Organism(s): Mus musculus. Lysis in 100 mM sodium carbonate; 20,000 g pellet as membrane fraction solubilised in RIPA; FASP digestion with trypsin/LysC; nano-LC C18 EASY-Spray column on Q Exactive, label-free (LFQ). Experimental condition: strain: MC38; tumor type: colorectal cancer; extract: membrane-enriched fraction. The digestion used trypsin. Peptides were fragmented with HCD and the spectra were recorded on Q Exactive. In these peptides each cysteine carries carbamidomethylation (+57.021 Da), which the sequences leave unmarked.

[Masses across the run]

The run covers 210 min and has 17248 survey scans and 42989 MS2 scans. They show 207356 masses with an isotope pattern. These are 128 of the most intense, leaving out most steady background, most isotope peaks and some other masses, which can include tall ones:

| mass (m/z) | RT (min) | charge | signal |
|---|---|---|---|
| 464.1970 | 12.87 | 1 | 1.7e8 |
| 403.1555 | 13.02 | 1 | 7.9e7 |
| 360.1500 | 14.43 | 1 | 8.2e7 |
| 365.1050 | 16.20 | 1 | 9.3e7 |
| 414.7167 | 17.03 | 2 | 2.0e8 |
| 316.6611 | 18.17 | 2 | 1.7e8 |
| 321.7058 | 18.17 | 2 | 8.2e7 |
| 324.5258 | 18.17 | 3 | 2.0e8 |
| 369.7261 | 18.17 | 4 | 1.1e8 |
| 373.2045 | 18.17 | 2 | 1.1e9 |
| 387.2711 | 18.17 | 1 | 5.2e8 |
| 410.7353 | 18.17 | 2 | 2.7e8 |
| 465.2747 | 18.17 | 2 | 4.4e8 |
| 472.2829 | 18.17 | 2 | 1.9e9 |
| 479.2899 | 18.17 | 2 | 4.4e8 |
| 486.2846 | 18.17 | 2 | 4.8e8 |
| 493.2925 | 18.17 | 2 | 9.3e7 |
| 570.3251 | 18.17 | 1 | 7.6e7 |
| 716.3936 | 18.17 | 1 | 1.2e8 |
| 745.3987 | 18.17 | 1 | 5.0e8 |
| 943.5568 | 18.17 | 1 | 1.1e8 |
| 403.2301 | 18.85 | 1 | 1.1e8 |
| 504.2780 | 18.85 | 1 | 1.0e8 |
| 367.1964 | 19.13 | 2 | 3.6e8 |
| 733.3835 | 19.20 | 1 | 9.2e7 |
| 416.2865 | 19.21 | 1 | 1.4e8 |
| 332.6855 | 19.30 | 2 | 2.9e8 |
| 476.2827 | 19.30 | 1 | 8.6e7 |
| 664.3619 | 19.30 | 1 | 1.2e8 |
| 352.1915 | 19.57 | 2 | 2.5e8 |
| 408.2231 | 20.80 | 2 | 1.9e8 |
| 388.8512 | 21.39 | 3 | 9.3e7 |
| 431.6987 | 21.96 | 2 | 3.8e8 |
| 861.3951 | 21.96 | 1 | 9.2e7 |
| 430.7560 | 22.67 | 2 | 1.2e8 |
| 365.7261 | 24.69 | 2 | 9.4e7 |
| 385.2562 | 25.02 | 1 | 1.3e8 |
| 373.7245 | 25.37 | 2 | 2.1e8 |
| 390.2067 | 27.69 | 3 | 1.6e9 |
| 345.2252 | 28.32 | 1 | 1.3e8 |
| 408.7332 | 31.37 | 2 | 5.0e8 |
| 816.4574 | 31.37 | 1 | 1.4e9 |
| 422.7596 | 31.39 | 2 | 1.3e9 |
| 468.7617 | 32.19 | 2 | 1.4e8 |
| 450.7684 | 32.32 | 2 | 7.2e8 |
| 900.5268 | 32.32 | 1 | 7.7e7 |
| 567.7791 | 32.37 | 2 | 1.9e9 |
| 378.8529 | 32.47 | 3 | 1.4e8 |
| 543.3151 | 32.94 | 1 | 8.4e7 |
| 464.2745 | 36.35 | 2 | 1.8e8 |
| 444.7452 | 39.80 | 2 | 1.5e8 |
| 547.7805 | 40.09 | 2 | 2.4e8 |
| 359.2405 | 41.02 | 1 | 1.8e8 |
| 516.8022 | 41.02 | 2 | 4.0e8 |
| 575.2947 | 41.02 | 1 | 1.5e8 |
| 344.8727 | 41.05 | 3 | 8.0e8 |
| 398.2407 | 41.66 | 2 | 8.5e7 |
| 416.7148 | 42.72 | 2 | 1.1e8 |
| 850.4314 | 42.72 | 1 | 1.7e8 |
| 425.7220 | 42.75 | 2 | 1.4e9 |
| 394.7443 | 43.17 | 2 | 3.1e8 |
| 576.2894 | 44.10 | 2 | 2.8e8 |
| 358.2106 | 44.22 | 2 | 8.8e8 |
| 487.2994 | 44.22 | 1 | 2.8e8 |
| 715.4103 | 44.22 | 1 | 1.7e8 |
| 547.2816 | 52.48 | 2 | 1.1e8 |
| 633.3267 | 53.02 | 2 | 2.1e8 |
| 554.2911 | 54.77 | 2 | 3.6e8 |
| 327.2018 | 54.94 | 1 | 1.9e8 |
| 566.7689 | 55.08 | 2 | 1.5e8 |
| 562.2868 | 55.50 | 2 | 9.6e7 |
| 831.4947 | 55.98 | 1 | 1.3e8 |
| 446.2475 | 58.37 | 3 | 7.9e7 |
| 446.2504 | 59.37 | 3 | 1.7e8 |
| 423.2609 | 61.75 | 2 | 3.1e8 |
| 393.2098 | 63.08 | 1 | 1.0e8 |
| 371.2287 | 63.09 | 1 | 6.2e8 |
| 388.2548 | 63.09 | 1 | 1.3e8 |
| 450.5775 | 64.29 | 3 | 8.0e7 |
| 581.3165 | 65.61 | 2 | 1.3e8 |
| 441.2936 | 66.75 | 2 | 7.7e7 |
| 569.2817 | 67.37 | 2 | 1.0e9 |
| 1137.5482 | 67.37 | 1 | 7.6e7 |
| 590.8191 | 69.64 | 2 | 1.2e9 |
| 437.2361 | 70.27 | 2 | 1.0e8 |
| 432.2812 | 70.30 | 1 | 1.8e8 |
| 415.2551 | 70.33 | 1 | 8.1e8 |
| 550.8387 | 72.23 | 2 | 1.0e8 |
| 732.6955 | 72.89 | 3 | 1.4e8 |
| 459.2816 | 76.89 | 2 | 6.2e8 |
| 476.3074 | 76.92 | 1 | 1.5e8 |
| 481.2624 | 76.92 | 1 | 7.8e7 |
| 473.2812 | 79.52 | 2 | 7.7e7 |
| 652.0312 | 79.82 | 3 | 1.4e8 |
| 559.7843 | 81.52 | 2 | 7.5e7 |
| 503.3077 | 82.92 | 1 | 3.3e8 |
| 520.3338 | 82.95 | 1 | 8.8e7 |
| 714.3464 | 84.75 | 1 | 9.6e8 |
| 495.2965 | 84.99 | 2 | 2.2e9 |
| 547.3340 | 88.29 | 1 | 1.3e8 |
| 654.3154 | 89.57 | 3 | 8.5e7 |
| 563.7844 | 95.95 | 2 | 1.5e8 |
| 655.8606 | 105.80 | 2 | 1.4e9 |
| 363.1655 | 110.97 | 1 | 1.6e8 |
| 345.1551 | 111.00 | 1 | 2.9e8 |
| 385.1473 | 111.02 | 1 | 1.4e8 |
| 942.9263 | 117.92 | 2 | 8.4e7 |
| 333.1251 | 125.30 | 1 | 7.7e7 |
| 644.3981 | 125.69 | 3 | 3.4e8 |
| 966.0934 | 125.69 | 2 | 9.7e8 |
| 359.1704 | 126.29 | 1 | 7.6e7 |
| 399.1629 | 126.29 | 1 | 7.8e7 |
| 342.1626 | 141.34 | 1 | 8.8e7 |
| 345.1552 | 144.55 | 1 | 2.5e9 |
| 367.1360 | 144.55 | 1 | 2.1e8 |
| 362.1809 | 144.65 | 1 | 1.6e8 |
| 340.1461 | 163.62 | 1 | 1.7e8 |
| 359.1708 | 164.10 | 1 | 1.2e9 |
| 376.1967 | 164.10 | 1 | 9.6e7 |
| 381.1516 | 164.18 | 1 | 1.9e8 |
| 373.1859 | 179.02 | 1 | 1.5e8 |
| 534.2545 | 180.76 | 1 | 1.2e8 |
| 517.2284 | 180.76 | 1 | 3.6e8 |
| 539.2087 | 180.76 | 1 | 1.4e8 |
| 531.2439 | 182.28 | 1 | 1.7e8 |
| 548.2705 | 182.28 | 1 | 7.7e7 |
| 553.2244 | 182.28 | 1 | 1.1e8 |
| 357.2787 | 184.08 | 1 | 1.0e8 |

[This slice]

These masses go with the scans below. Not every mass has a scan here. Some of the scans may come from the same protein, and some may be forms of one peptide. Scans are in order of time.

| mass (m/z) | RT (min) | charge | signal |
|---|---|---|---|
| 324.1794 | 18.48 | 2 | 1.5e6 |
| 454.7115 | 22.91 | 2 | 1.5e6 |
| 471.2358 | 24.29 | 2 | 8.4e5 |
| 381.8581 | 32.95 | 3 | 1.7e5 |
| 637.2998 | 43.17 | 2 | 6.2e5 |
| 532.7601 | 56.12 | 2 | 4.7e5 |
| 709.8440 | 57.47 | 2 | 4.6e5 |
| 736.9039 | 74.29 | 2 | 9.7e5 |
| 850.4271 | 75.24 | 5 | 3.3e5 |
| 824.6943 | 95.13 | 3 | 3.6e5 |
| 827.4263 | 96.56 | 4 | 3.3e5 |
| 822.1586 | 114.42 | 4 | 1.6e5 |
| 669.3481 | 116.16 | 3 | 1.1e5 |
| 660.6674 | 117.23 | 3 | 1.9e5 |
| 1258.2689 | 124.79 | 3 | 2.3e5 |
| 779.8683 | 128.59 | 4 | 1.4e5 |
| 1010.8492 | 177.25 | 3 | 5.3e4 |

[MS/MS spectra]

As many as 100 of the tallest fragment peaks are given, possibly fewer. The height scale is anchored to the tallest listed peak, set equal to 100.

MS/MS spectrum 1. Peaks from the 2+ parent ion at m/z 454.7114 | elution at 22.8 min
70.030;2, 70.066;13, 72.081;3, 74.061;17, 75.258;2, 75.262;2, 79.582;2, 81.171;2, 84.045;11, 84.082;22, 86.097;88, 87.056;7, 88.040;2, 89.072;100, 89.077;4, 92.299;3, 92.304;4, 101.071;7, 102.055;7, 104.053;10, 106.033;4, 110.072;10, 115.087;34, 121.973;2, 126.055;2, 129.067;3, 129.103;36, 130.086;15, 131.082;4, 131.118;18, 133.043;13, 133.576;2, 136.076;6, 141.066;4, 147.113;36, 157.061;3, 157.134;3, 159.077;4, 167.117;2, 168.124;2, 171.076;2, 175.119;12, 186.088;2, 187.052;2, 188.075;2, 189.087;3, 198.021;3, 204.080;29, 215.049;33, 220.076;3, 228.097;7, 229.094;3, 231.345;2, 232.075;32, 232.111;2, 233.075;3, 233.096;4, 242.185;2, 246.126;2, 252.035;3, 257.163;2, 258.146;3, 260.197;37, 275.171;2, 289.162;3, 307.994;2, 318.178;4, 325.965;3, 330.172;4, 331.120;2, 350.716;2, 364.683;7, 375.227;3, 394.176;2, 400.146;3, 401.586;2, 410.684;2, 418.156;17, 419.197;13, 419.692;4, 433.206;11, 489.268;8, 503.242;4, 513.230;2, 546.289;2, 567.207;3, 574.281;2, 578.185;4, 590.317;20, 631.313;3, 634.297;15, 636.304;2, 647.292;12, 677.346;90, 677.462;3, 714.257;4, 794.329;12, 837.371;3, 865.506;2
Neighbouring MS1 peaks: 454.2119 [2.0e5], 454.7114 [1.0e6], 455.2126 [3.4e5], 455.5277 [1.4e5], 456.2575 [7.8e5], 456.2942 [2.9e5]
Sequence: ACSTNDLK
Confidence: 0.99
Source protein: Poly [ADP-ribose] polymerase (Parp1, Q921K2)
Peak annotations:
677.346 y6
86.097 imm. L/I
260.197 y2
147.113 y1
129.103 y1-H2O
232.075 b2
204.080 a2
84.082 imm. K-NH3
590.317 y5
418.156 internal STND
74.061 imm. T
130.086 y1-NH3
419.197 y7++
133.043 imm. C(cam)
489.268 y4
87.056 imm. N
330.172 y6-H2O++
375.227 y3
837.371 y7
410.684 y7-NH3++
242.185 y2-H2O
88.040 imm. D

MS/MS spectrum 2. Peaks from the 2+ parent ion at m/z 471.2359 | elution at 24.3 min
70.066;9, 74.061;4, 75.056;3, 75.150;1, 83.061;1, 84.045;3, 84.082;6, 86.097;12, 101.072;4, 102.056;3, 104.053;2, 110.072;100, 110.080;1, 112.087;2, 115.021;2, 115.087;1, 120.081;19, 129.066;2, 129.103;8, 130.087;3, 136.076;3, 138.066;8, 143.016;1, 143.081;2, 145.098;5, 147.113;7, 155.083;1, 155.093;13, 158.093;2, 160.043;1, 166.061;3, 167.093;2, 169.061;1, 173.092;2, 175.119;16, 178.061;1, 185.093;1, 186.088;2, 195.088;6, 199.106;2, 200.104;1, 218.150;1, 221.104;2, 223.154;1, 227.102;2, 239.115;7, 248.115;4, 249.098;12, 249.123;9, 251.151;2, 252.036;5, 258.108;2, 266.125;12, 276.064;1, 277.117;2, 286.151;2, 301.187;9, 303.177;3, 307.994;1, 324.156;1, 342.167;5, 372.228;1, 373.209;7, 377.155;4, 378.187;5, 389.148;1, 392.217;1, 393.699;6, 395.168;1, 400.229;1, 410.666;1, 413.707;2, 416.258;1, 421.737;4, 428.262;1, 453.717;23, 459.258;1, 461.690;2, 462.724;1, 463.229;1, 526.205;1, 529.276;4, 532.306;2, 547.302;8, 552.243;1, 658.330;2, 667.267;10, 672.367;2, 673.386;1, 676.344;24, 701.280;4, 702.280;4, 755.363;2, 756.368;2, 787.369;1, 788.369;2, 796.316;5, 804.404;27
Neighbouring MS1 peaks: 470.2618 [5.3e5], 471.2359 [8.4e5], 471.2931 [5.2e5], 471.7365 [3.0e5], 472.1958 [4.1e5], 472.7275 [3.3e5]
Sequence: HQEMLQR
Confidence: 0.99
Source protein: Inner centromere protein (Incenp, Q9WU62)
Peak annotations:
110.072 imm. H
804.404 y6
676.344 y5
175.119 y1
266.125 b2
86.097 imm. L/I
249.098 b2-NH3
547.302 y4
393.699 y6-H2O++
377.155 b3-H2O
101.072 imm. Q
248.115 b2-H2O
303.177 y2
84.045 imm. E-H2O
102.056 imm. E
658.330 y5-H2O
158.093 y1-NH3
286.151 y2-NH3
112.087 imm. R-NH3
104.053 imm. M
258.108 internal QE
416.258 y3
389.148 internal QEM
526.205 b4
395.168 b3
462.724 prec-NH3++
Probable second peptide in the scan: FEDCSSAK/2 at m/z 472.20, with y1 147.113, y2 218.150, b2 277.117, y4 392.217, y5 552.243, y6 667.267, y7 796.316

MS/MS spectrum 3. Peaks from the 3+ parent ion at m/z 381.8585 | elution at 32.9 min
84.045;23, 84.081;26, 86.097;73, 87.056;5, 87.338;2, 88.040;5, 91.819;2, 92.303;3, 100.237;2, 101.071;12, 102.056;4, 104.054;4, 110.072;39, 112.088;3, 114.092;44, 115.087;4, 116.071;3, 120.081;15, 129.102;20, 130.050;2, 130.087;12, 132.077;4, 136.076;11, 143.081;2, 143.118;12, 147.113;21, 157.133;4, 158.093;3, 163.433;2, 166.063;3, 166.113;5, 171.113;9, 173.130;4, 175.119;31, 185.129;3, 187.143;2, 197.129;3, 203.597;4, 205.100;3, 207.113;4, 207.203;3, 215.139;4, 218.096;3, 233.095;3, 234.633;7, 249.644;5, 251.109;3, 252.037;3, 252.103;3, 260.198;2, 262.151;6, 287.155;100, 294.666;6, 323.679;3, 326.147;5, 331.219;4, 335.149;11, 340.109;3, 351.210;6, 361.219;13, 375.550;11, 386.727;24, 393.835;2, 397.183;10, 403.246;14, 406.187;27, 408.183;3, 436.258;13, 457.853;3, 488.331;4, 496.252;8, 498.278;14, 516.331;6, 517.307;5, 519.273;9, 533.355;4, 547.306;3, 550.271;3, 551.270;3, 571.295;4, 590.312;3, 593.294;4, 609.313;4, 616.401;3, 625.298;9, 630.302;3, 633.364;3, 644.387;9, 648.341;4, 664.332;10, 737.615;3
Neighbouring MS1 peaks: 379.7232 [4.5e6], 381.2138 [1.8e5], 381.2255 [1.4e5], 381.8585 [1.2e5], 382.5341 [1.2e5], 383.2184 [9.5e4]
Sequence: STHAVELACR
Confidence: 0.99
Source protein: Ataxin-10 (Atxn10, P28658)
Peak annotations:
86.097 imm. L/I
110.072 imm. H
175.119 y1
406.187 y3
84.045 imm. E-H2O
335.149 y2
397.183 b4
625.298 b6
519.273 y4
496.252 b5
326.147 b3
102.056 imm. E
203.597 y3++
158.093 y1-NH3
112.088 imm. R-NH3
630.302 y5-H2O

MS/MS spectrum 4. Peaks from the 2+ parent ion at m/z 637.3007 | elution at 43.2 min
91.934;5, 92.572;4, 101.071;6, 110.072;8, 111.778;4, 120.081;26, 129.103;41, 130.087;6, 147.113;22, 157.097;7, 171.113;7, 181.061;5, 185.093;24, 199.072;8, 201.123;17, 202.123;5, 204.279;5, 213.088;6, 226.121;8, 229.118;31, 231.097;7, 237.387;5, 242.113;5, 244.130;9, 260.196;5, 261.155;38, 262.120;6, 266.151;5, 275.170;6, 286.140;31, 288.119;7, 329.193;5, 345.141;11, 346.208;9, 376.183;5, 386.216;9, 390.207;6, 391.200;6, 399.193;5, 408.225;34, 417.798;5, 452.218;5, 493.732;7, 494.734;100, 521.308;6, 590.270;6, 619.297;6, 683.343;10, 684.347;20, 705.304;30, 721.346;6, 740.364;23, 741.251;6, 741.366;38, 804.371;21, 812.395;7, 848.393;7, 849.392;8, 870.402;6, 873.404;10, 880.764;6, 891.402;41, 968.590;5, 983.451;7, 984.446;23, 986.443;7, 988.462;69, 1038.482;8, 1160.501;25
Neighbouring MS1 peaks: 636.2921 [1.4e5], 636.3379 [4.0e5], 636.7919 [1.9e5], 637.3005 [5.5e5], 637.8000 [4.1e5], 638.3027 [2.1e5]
Sequence: IGDPSVDEDAQK
Confidence: 0.99
Source protein: Nesprin-3 (Syne3, Q4FZC9)
Peak annotations:
494.734 y9++
988.462 y9
129.103 y1-H2O
891.402 y8
286.140 b3
705.304 y6
1160.501 y11
147.113 y1
804.371 y7
873.404 y8-H2O
346.208 y3
171.113 b2
130.087 y1-NH3
275.170 y2
101.071 imm. Q
590.270 y5
452.218 b5-H2O

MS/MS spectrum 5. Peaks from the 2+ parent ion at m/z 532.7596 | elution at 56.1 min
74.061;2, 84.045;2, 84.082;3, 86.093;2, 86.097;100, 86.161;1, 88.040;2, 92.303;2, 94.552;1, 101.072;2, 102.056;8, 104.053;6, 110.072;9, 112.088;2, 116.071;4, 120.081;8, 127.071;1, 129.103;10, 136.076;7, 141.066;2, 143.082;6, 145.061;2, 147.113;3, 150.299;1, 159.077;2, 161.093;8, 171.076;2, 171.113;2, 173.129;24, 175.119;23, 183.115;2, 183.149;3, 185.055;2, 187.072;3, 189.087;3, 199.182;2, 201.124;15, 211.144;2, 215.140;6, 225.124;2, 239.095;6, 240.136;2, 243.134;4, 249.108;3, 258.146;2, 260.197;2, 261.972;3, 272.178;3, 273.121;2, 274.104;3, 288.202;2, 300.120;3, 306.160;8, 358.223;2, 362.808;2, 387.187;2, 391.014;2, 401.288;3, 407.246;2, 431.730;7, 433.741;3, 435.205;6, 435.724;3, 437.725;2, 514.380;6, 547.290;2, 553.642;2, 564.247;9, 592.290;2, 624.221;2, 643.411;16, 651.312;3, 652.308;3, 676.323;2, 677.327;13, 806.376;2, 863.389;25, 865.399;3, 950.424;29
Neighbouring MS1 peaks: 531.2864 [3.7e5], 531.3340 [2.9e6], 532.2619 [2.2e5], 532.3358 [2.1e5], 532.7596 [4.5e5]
Sequence: ISGELEEMR with an M+1 precursor
Confidence: 0.99
Source protein: Nesprin-3 (Syne3, Q4FZC9)
Peak annotations:
86.097 imm. L/I
950.424 y8
863.389 y7
173.129 a2
175.119 y1
201.124 b2
677.327 y5
564.247 y4
306.160 y2
102.056 imm. E
435.205 y3
104.053 imm. M
215.140 internal EL-CO
243.134 internal EL
274.104 internal SGE
187.072 internal GE
84.045 imm. E-H2O
225.124 internal EL-H2O
806.376 y6
159.077 internal GE-CO
258.146 b3
387.187 b4
183.115 b2-H2O
240.136 b3-H2O
112.088 imm. R-NH3
145.061 internal SG

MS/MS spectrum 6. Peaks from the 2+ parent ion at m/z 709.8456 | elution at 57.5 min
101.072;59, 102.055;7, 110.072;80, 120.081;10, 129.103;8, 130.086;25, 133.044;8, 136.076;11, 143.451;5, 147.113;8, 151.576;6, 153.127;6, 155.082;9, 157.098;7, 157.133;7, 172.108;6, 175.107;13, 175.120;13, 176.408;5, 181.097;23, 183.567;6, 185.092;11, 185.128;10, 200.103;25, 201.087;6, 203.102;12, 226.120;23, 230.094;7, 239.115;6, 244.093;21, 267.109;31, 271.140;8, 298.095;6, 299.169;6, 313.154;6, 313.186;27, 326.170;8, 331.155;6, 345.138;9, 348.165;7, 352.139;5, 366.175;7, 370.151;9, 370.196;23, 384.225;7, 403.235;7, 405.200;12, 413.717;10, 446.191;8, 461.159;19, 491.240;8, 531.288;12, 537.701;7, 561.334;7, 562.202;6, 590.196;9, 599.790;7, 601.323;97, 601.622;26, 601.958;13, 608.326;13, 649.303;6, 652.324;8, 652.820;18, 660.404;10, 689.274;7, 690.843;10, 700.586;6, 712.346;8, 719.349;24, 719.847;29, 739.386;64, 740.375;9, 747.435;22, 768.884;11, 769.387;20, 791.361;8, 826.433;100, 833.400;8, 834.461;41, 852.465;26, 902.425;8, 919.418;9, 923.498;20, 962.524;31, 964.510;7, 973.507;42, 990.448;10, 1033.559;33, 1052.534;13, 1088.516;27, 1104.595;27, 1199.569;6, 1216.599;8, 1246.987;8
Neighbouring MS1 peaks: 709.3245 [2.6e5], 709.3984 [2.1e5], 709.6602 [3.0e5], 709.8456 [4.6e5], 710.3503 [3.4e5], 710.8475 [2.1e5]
Sequence: TTQDFPQPVEEK
Confidence: 0.99
Source protein: Ubiquinol-cytochrome c reductase complex assembly factor 1 (Uqcc1, Q9CWU6)
Peak annotations:
826.433 y7
601.323 y5
101.072 imm. Q
973.507 y8
1088.516 y9
130.086 y1-NH3
175.107 a2
405.200 y3
203.102 b2
185.092 b2-H2O
120.081 imm. F
413.717 y7++
129.103 y1-H2O
147.113 y1
1216.599 y10
446.191 b4
326.170 internal PVE
712.346 y6-NH3
102.055 imm. E
599.790 y10-H2O++
1199.569 y10-NH3
313.154 b3-H2O
331.155 b3

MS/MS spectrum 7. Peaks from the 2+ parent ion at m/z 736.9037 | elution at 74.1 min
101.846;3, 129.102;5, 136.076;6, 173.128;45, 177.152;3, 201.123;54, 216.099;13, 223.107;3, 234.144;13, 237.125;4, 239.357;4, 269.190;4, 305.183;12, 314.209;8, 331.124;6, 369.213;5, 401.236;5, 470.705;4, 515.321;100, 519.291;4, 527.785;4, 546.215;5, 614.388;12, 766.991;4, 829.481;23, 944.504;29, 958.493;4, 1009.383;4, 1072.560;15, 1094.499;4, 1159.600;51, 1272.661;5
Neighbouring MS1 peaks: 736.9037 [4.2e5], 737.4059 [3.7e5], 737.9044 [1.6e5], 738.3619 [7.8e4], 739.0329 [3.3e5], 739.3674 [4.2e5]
Sequence: SLISQDSQVPLASK
Confidence: 0.99
Source protein: Inner centromere protein (Incenp, Q9WU62)
Peak annotations:
515.321 y5
201.123 b2
1159.600 y11
173.128 a2
944.504 y9
829.481 y8
1072.560 y10
234.144 y2
216.099 internal SQ
305.183 y3
614.388 y6
314.209 b3
331.124 internal SQD
1272.661 y12
129.102 y1-H2O
369.213 internal PLAS
401.236 b4
958.493 b9
527.785 y10-H2O++

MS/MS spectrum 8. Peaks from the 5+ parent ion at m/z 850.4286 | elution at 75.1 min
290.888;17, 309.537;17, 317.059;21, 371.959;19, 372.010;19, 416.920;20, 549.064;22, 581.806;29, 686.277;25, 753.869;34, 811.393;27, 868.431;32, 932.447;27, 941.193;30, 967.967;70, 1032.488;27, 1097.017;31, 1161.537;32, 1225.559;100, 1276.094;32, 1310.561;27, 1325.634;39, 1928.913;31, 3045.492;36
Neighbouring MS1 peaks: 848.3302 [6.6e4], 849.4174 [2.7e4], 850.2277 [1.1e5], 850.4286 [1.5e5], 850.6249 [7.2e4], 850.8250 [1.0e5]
Sequence: IAISTPTSKPAAAGQTTTVEEQEAELDQTDGHREPPQSVR with an M+2 precursor
Confidence: 0.60
Source protein: Inner centromere protein (Incenp, Q9WU62), if the peptide is right
Peak annotations:
1225.559 y21++
967.967 y17++
753.869 y13++
581.806 y10++
811.393 y14++
932.447 y16++
1032.488 y18++

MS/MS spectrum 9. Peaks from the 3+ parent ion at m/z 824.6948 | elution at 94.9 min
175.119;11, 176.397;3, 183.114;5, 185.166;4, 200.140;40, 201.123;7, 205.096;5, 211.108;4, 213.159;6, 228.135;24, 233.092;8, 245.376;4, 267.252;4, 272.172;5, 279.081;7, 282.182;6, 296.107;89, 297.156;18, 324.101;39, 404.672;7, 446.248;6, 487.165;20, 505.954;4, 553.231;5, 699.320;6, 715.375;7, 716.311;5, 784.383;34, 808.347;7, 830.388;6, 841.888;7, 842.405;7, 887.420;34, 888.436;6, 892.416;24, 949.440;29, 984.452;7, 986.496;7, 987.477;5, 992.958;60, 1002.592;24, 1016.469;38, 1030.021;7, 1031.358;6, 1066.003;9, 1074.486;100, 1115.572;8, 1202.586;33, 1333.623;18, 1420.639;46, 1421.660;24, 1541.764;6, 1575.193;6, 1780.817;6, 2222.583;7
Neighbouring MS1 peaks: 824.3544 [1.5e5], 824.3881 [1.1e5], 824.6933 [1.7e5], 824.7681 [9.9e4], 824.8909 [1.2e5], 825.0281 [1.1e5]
Sequence: no reliable match

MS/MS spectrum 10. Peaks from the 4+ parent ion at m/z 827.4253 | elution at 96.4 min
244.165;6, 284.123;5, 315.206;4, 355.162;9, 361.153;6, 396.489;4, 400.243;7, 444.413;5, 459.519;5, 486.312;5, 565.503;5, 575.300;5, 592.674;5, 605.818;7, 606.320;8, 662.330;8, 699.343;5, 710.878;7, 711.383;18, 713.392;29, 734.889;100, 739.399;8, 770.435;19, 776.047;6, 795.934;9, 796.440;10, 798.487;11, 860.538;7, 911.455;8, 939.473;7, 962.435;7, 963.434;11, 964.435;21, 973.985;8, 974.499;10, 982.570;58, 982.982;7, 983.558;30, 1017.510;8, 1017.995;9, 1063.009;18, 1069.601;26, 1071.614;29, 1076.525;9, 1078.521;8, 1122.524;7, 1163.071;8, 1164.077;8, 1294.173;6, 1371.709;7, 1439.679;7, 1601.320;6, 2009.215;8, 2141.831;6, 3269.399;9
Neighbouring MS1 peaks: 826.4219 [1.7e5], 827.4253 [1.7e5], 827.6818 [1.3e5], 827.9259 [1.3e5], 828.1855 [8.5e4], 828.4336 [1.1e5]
Sequence: RQAGLGSSRPEAPLGLDDGSCLSPSPSLINVR
Confidence: 0.90
Source protein: Transmembrane and ubiquitin-like domain-containing protein 2 (Tmub2, Q3V209)
Peak annotations:
734.889 y14-H2O++
982.570 y9
1069.601 y10
1063.009 b21++
798.487 y7
974.499 b20-NH3++
796.440 b16++ 13C
795.934 b16++
739.399 b15++
606.320 b12++ 13C
1163.071 b23++
973.985 b20-H2O++
710.878 b14++
605.818 b12++
939.473 b19++
982.982 b20++
361.153 internal SCL

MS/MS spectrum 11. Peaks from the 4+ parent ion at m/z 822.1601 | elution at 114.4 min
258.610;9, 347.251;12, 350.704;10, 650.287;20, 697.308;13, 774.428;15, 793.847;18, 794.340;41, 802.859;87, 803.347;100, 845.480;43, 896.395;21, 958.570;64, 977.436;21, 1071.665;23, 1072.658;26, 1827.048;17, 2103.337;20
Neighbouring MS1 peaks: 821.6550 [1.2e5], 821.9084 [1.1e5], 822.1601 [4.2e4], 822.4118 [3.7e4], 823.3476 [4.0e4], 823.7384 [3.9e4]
Sequence: RIVLFDTLLEEYSVPNKDNQEESGMEAR with an M+3 precursor
Confidence: 0.80
Next best: RIVLFDTLLEEYSVPN(+0.98)KDNQEESGMEAR with an M+2 precursor (prob. 0.05)
Deamidation and a 13C precursor both add about 1 Da.
Source protein: CAAX prenyl protease 1 homolog (Zmpste24, Q80W54)
Peak annotations for the first candidate:
802.859 y14++
958.570 b8
845.480 b7
794.340 y14-NH3++
1071.665 b9
977.436 y17++
650.287 y6
793.847 y14-H2O++
697.308 y12++

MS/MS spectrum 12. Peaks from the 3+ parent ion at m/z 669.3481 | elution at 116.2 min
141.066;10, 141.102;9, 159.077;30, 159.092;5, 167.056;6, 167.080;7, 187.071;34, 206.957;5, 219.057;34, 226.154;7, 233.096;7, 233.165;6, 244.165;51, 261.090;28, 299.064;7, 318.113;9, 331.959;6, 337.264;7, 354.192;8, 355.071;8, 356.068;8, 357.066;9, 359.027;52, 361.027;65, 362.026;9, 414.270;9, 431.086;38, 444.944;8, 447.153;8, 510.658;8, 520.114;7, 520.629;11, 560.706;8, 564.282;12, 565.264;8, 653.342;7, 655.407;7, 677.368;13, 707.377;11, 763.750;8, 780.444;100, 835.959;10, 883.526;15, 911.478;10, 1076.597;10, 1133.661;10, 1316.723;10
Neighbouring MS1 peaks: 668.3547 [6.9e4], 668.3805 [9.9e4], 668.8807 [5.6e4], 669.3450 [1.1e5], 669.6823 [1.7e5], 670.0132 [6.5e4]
Sequence: GEMEPSLEHLLDIQGLPK
Confidence: 0.90
Source protein: Transmembrane and ubiquitin-like domain-containing protein 2 (Tmub2, Q3V209)
Peak annotations:
780.444 y14++
244.165 y2
187.071 b2
159.077 a2
883.526 y8
1133.661 y10
835.959 y15-H2O++
414.270 y4
318.113 b3
447.153 b4
655.407 y6
226.154 y2-H2O

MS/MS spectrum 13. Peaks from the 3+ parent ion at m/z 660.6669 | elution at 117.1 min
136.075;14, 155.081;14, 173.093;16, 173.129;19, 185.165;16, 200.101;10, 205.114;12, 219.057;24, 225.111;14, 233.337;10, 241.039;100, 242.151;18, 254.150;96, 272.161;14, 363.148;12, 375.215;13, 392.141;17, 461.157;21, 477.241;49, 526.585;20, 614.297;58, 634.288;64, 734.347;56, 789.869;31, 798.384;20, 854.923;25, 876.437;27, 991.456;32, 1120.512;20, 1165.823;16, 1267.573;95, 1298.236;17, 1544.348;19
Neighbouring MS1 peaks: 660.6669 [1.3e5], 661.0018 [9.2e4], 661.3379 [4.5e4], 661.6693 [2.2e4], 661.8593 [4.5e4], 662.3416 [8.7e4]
Sequence: ATVLQTVFEDYVHSSQR
Confidence: 0.99
Source protein: ATP-dependent DNA helicase DDX31 (Ddx31, Q6NZQ2)
Peak annotations:
254.150 b3-H2O
1267.573 y10
634.288 y10++
614.297 y5
734.347 y12++
477.241 y4
991.456 y8
789.869 y13-NH3++
876.437 y7
854.923 y14++
1120.512 y9
798.384 y13++
242.151 internal LQ
173.093 b2
155.081 b2-H2O
136.075 imm. Y
272.161 b3

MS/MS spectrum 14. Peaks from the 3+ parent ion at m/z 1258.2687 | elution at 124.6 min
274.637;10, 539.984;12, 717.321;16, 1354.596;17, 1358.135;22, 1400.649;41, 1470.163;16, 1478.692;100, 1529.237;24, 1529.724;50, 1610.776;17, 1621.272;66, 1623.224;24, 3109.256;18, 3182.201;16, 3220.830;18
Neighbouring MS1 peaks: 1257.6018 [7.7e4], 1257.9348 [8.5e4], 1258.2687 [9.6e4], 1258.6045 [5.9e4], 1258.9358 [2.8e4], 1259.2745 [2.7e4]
Sequence: unidentified

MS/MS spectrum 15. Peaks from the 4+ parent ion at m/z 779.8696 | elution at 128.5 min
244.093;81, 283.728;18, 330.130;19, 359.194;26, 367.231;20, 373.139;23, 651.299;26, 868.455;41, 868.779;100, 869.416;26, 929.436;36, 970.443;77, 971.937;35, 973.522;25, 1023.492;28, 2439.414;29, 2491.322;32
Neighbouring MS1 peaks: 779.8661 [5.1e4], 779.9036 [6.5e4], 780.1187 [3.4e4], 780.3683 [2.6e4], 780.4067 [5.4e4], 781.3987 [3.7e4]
Sequence: NEESQSIVWVHAFPELFMSCLNHPDK with an M+2 precursor
Confidence: 0.60
Source protein: Ataxin-10 (Atxn10, P28658), if the peptide is right
Peak annotations:
244.093 b2
970.443 y8
359.194 y3
373.139 b3

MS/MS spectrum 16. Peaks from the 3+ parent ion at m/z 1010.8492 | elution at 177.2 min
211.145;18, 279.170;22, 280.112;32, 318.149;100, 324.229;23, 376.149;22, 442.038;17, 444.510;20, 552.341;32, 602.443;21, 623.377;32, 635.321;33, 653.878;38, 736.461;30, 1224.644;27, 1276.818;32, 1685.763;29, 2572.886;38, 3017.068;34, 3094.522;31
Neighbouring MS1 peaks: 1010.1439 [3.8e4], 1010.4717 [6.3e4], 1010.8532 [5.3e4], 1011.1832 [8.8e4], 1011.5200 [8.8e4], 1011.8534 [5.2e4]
Sequence: LPIIDIAPYDIGGPDQEFGVDIGPVCFL
Confidence: 0.60
Source protein: Collagen alpha-1(III) chain (Col3a1, P08121), if the peptide is right
Peak annotations:
635.321 y5
623.377 internal PIIDIA
552.341 b5
736.461 b7
324.229 b3
279.170 y2
376.149 internal PYD
211.145 b2

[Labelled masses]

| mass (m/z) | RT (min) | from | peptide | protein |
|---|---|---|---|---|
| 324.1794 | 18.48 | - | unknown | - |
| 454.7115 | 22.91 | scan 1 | ACSTNDLK | Parp1 |
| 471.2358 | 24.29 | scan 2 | HQEMLQR | Incenp |
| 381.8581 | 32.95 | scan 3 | STHAVELACR | Atxn10 |
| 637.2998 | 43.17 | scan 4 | IGDPSVDEDAQK | Syne3 |
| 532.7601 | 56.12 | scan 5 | ISGELEEMR with an M+1 precursor | Syne3 |
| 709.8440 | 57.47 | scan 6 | TTQDFPQPVEEK | Uqcc1 |
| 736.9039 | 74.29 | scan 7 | SLISQDSQVPLASK | Incenp |
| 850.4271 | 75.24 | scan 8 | IAISTPTSKPAAAGQTTTVEEQEAELDQTDGHREPPQSVR with an M+2 precursor (uncertain) | Incenp, if the peptide is right |
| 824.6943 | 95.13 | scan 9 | unknown | - |
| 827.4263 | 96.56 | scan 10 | RQAGLGSSRPEAPLGLDDGSCLSPSPSLINVR | Tmub2 |
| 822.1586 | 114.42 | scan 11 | RIVLFDTLLEEYSVPNKDNQEESGMEAR with an M+3 precursor (uncertain) | Zmpste24 |
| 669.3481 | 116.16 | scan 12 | GEMEPSLEHLLDIQGLPK | Tmub2 |
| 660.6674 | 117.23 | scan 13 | ATVLQTVFEDYVHSSQR | Ddx31 |
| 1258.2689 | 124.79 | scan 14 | unknown | - |
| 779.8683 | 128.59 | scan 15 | NEESQSIVWVHAFPELFMSCLNHPDK with an M+2 precursor (uncertain) | Atxn10, if the peptide is right |
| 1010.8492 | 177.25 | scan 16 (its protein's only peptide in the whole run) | LPIIDIAPYDIGGPDQEFGVDIGPVCFL (uncertain) | Col3a1, if the peptide is right (rests on one peptide) |

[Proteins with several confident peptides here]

- Scans 2 and 7: 2 peptides of Inner centromere protein (Incenp, Q9WU62). These scans cover residues 284-297 and 634-640 of its 880 residues. Scan 8 may belong here too.
- Scans 4 and 5: 2 peptides of Nesprin-3 (Syne3, Q4FZC9). These scans cover residues 184-195 and 298-306 of its 975 residues.
- Scans 10 and 12: 2 peptides of Transmembrane and ubiquitin-like domain-containing protein 2 (Tmub2, Q3V209). These scans cover residues 127-176 of its 319 residues.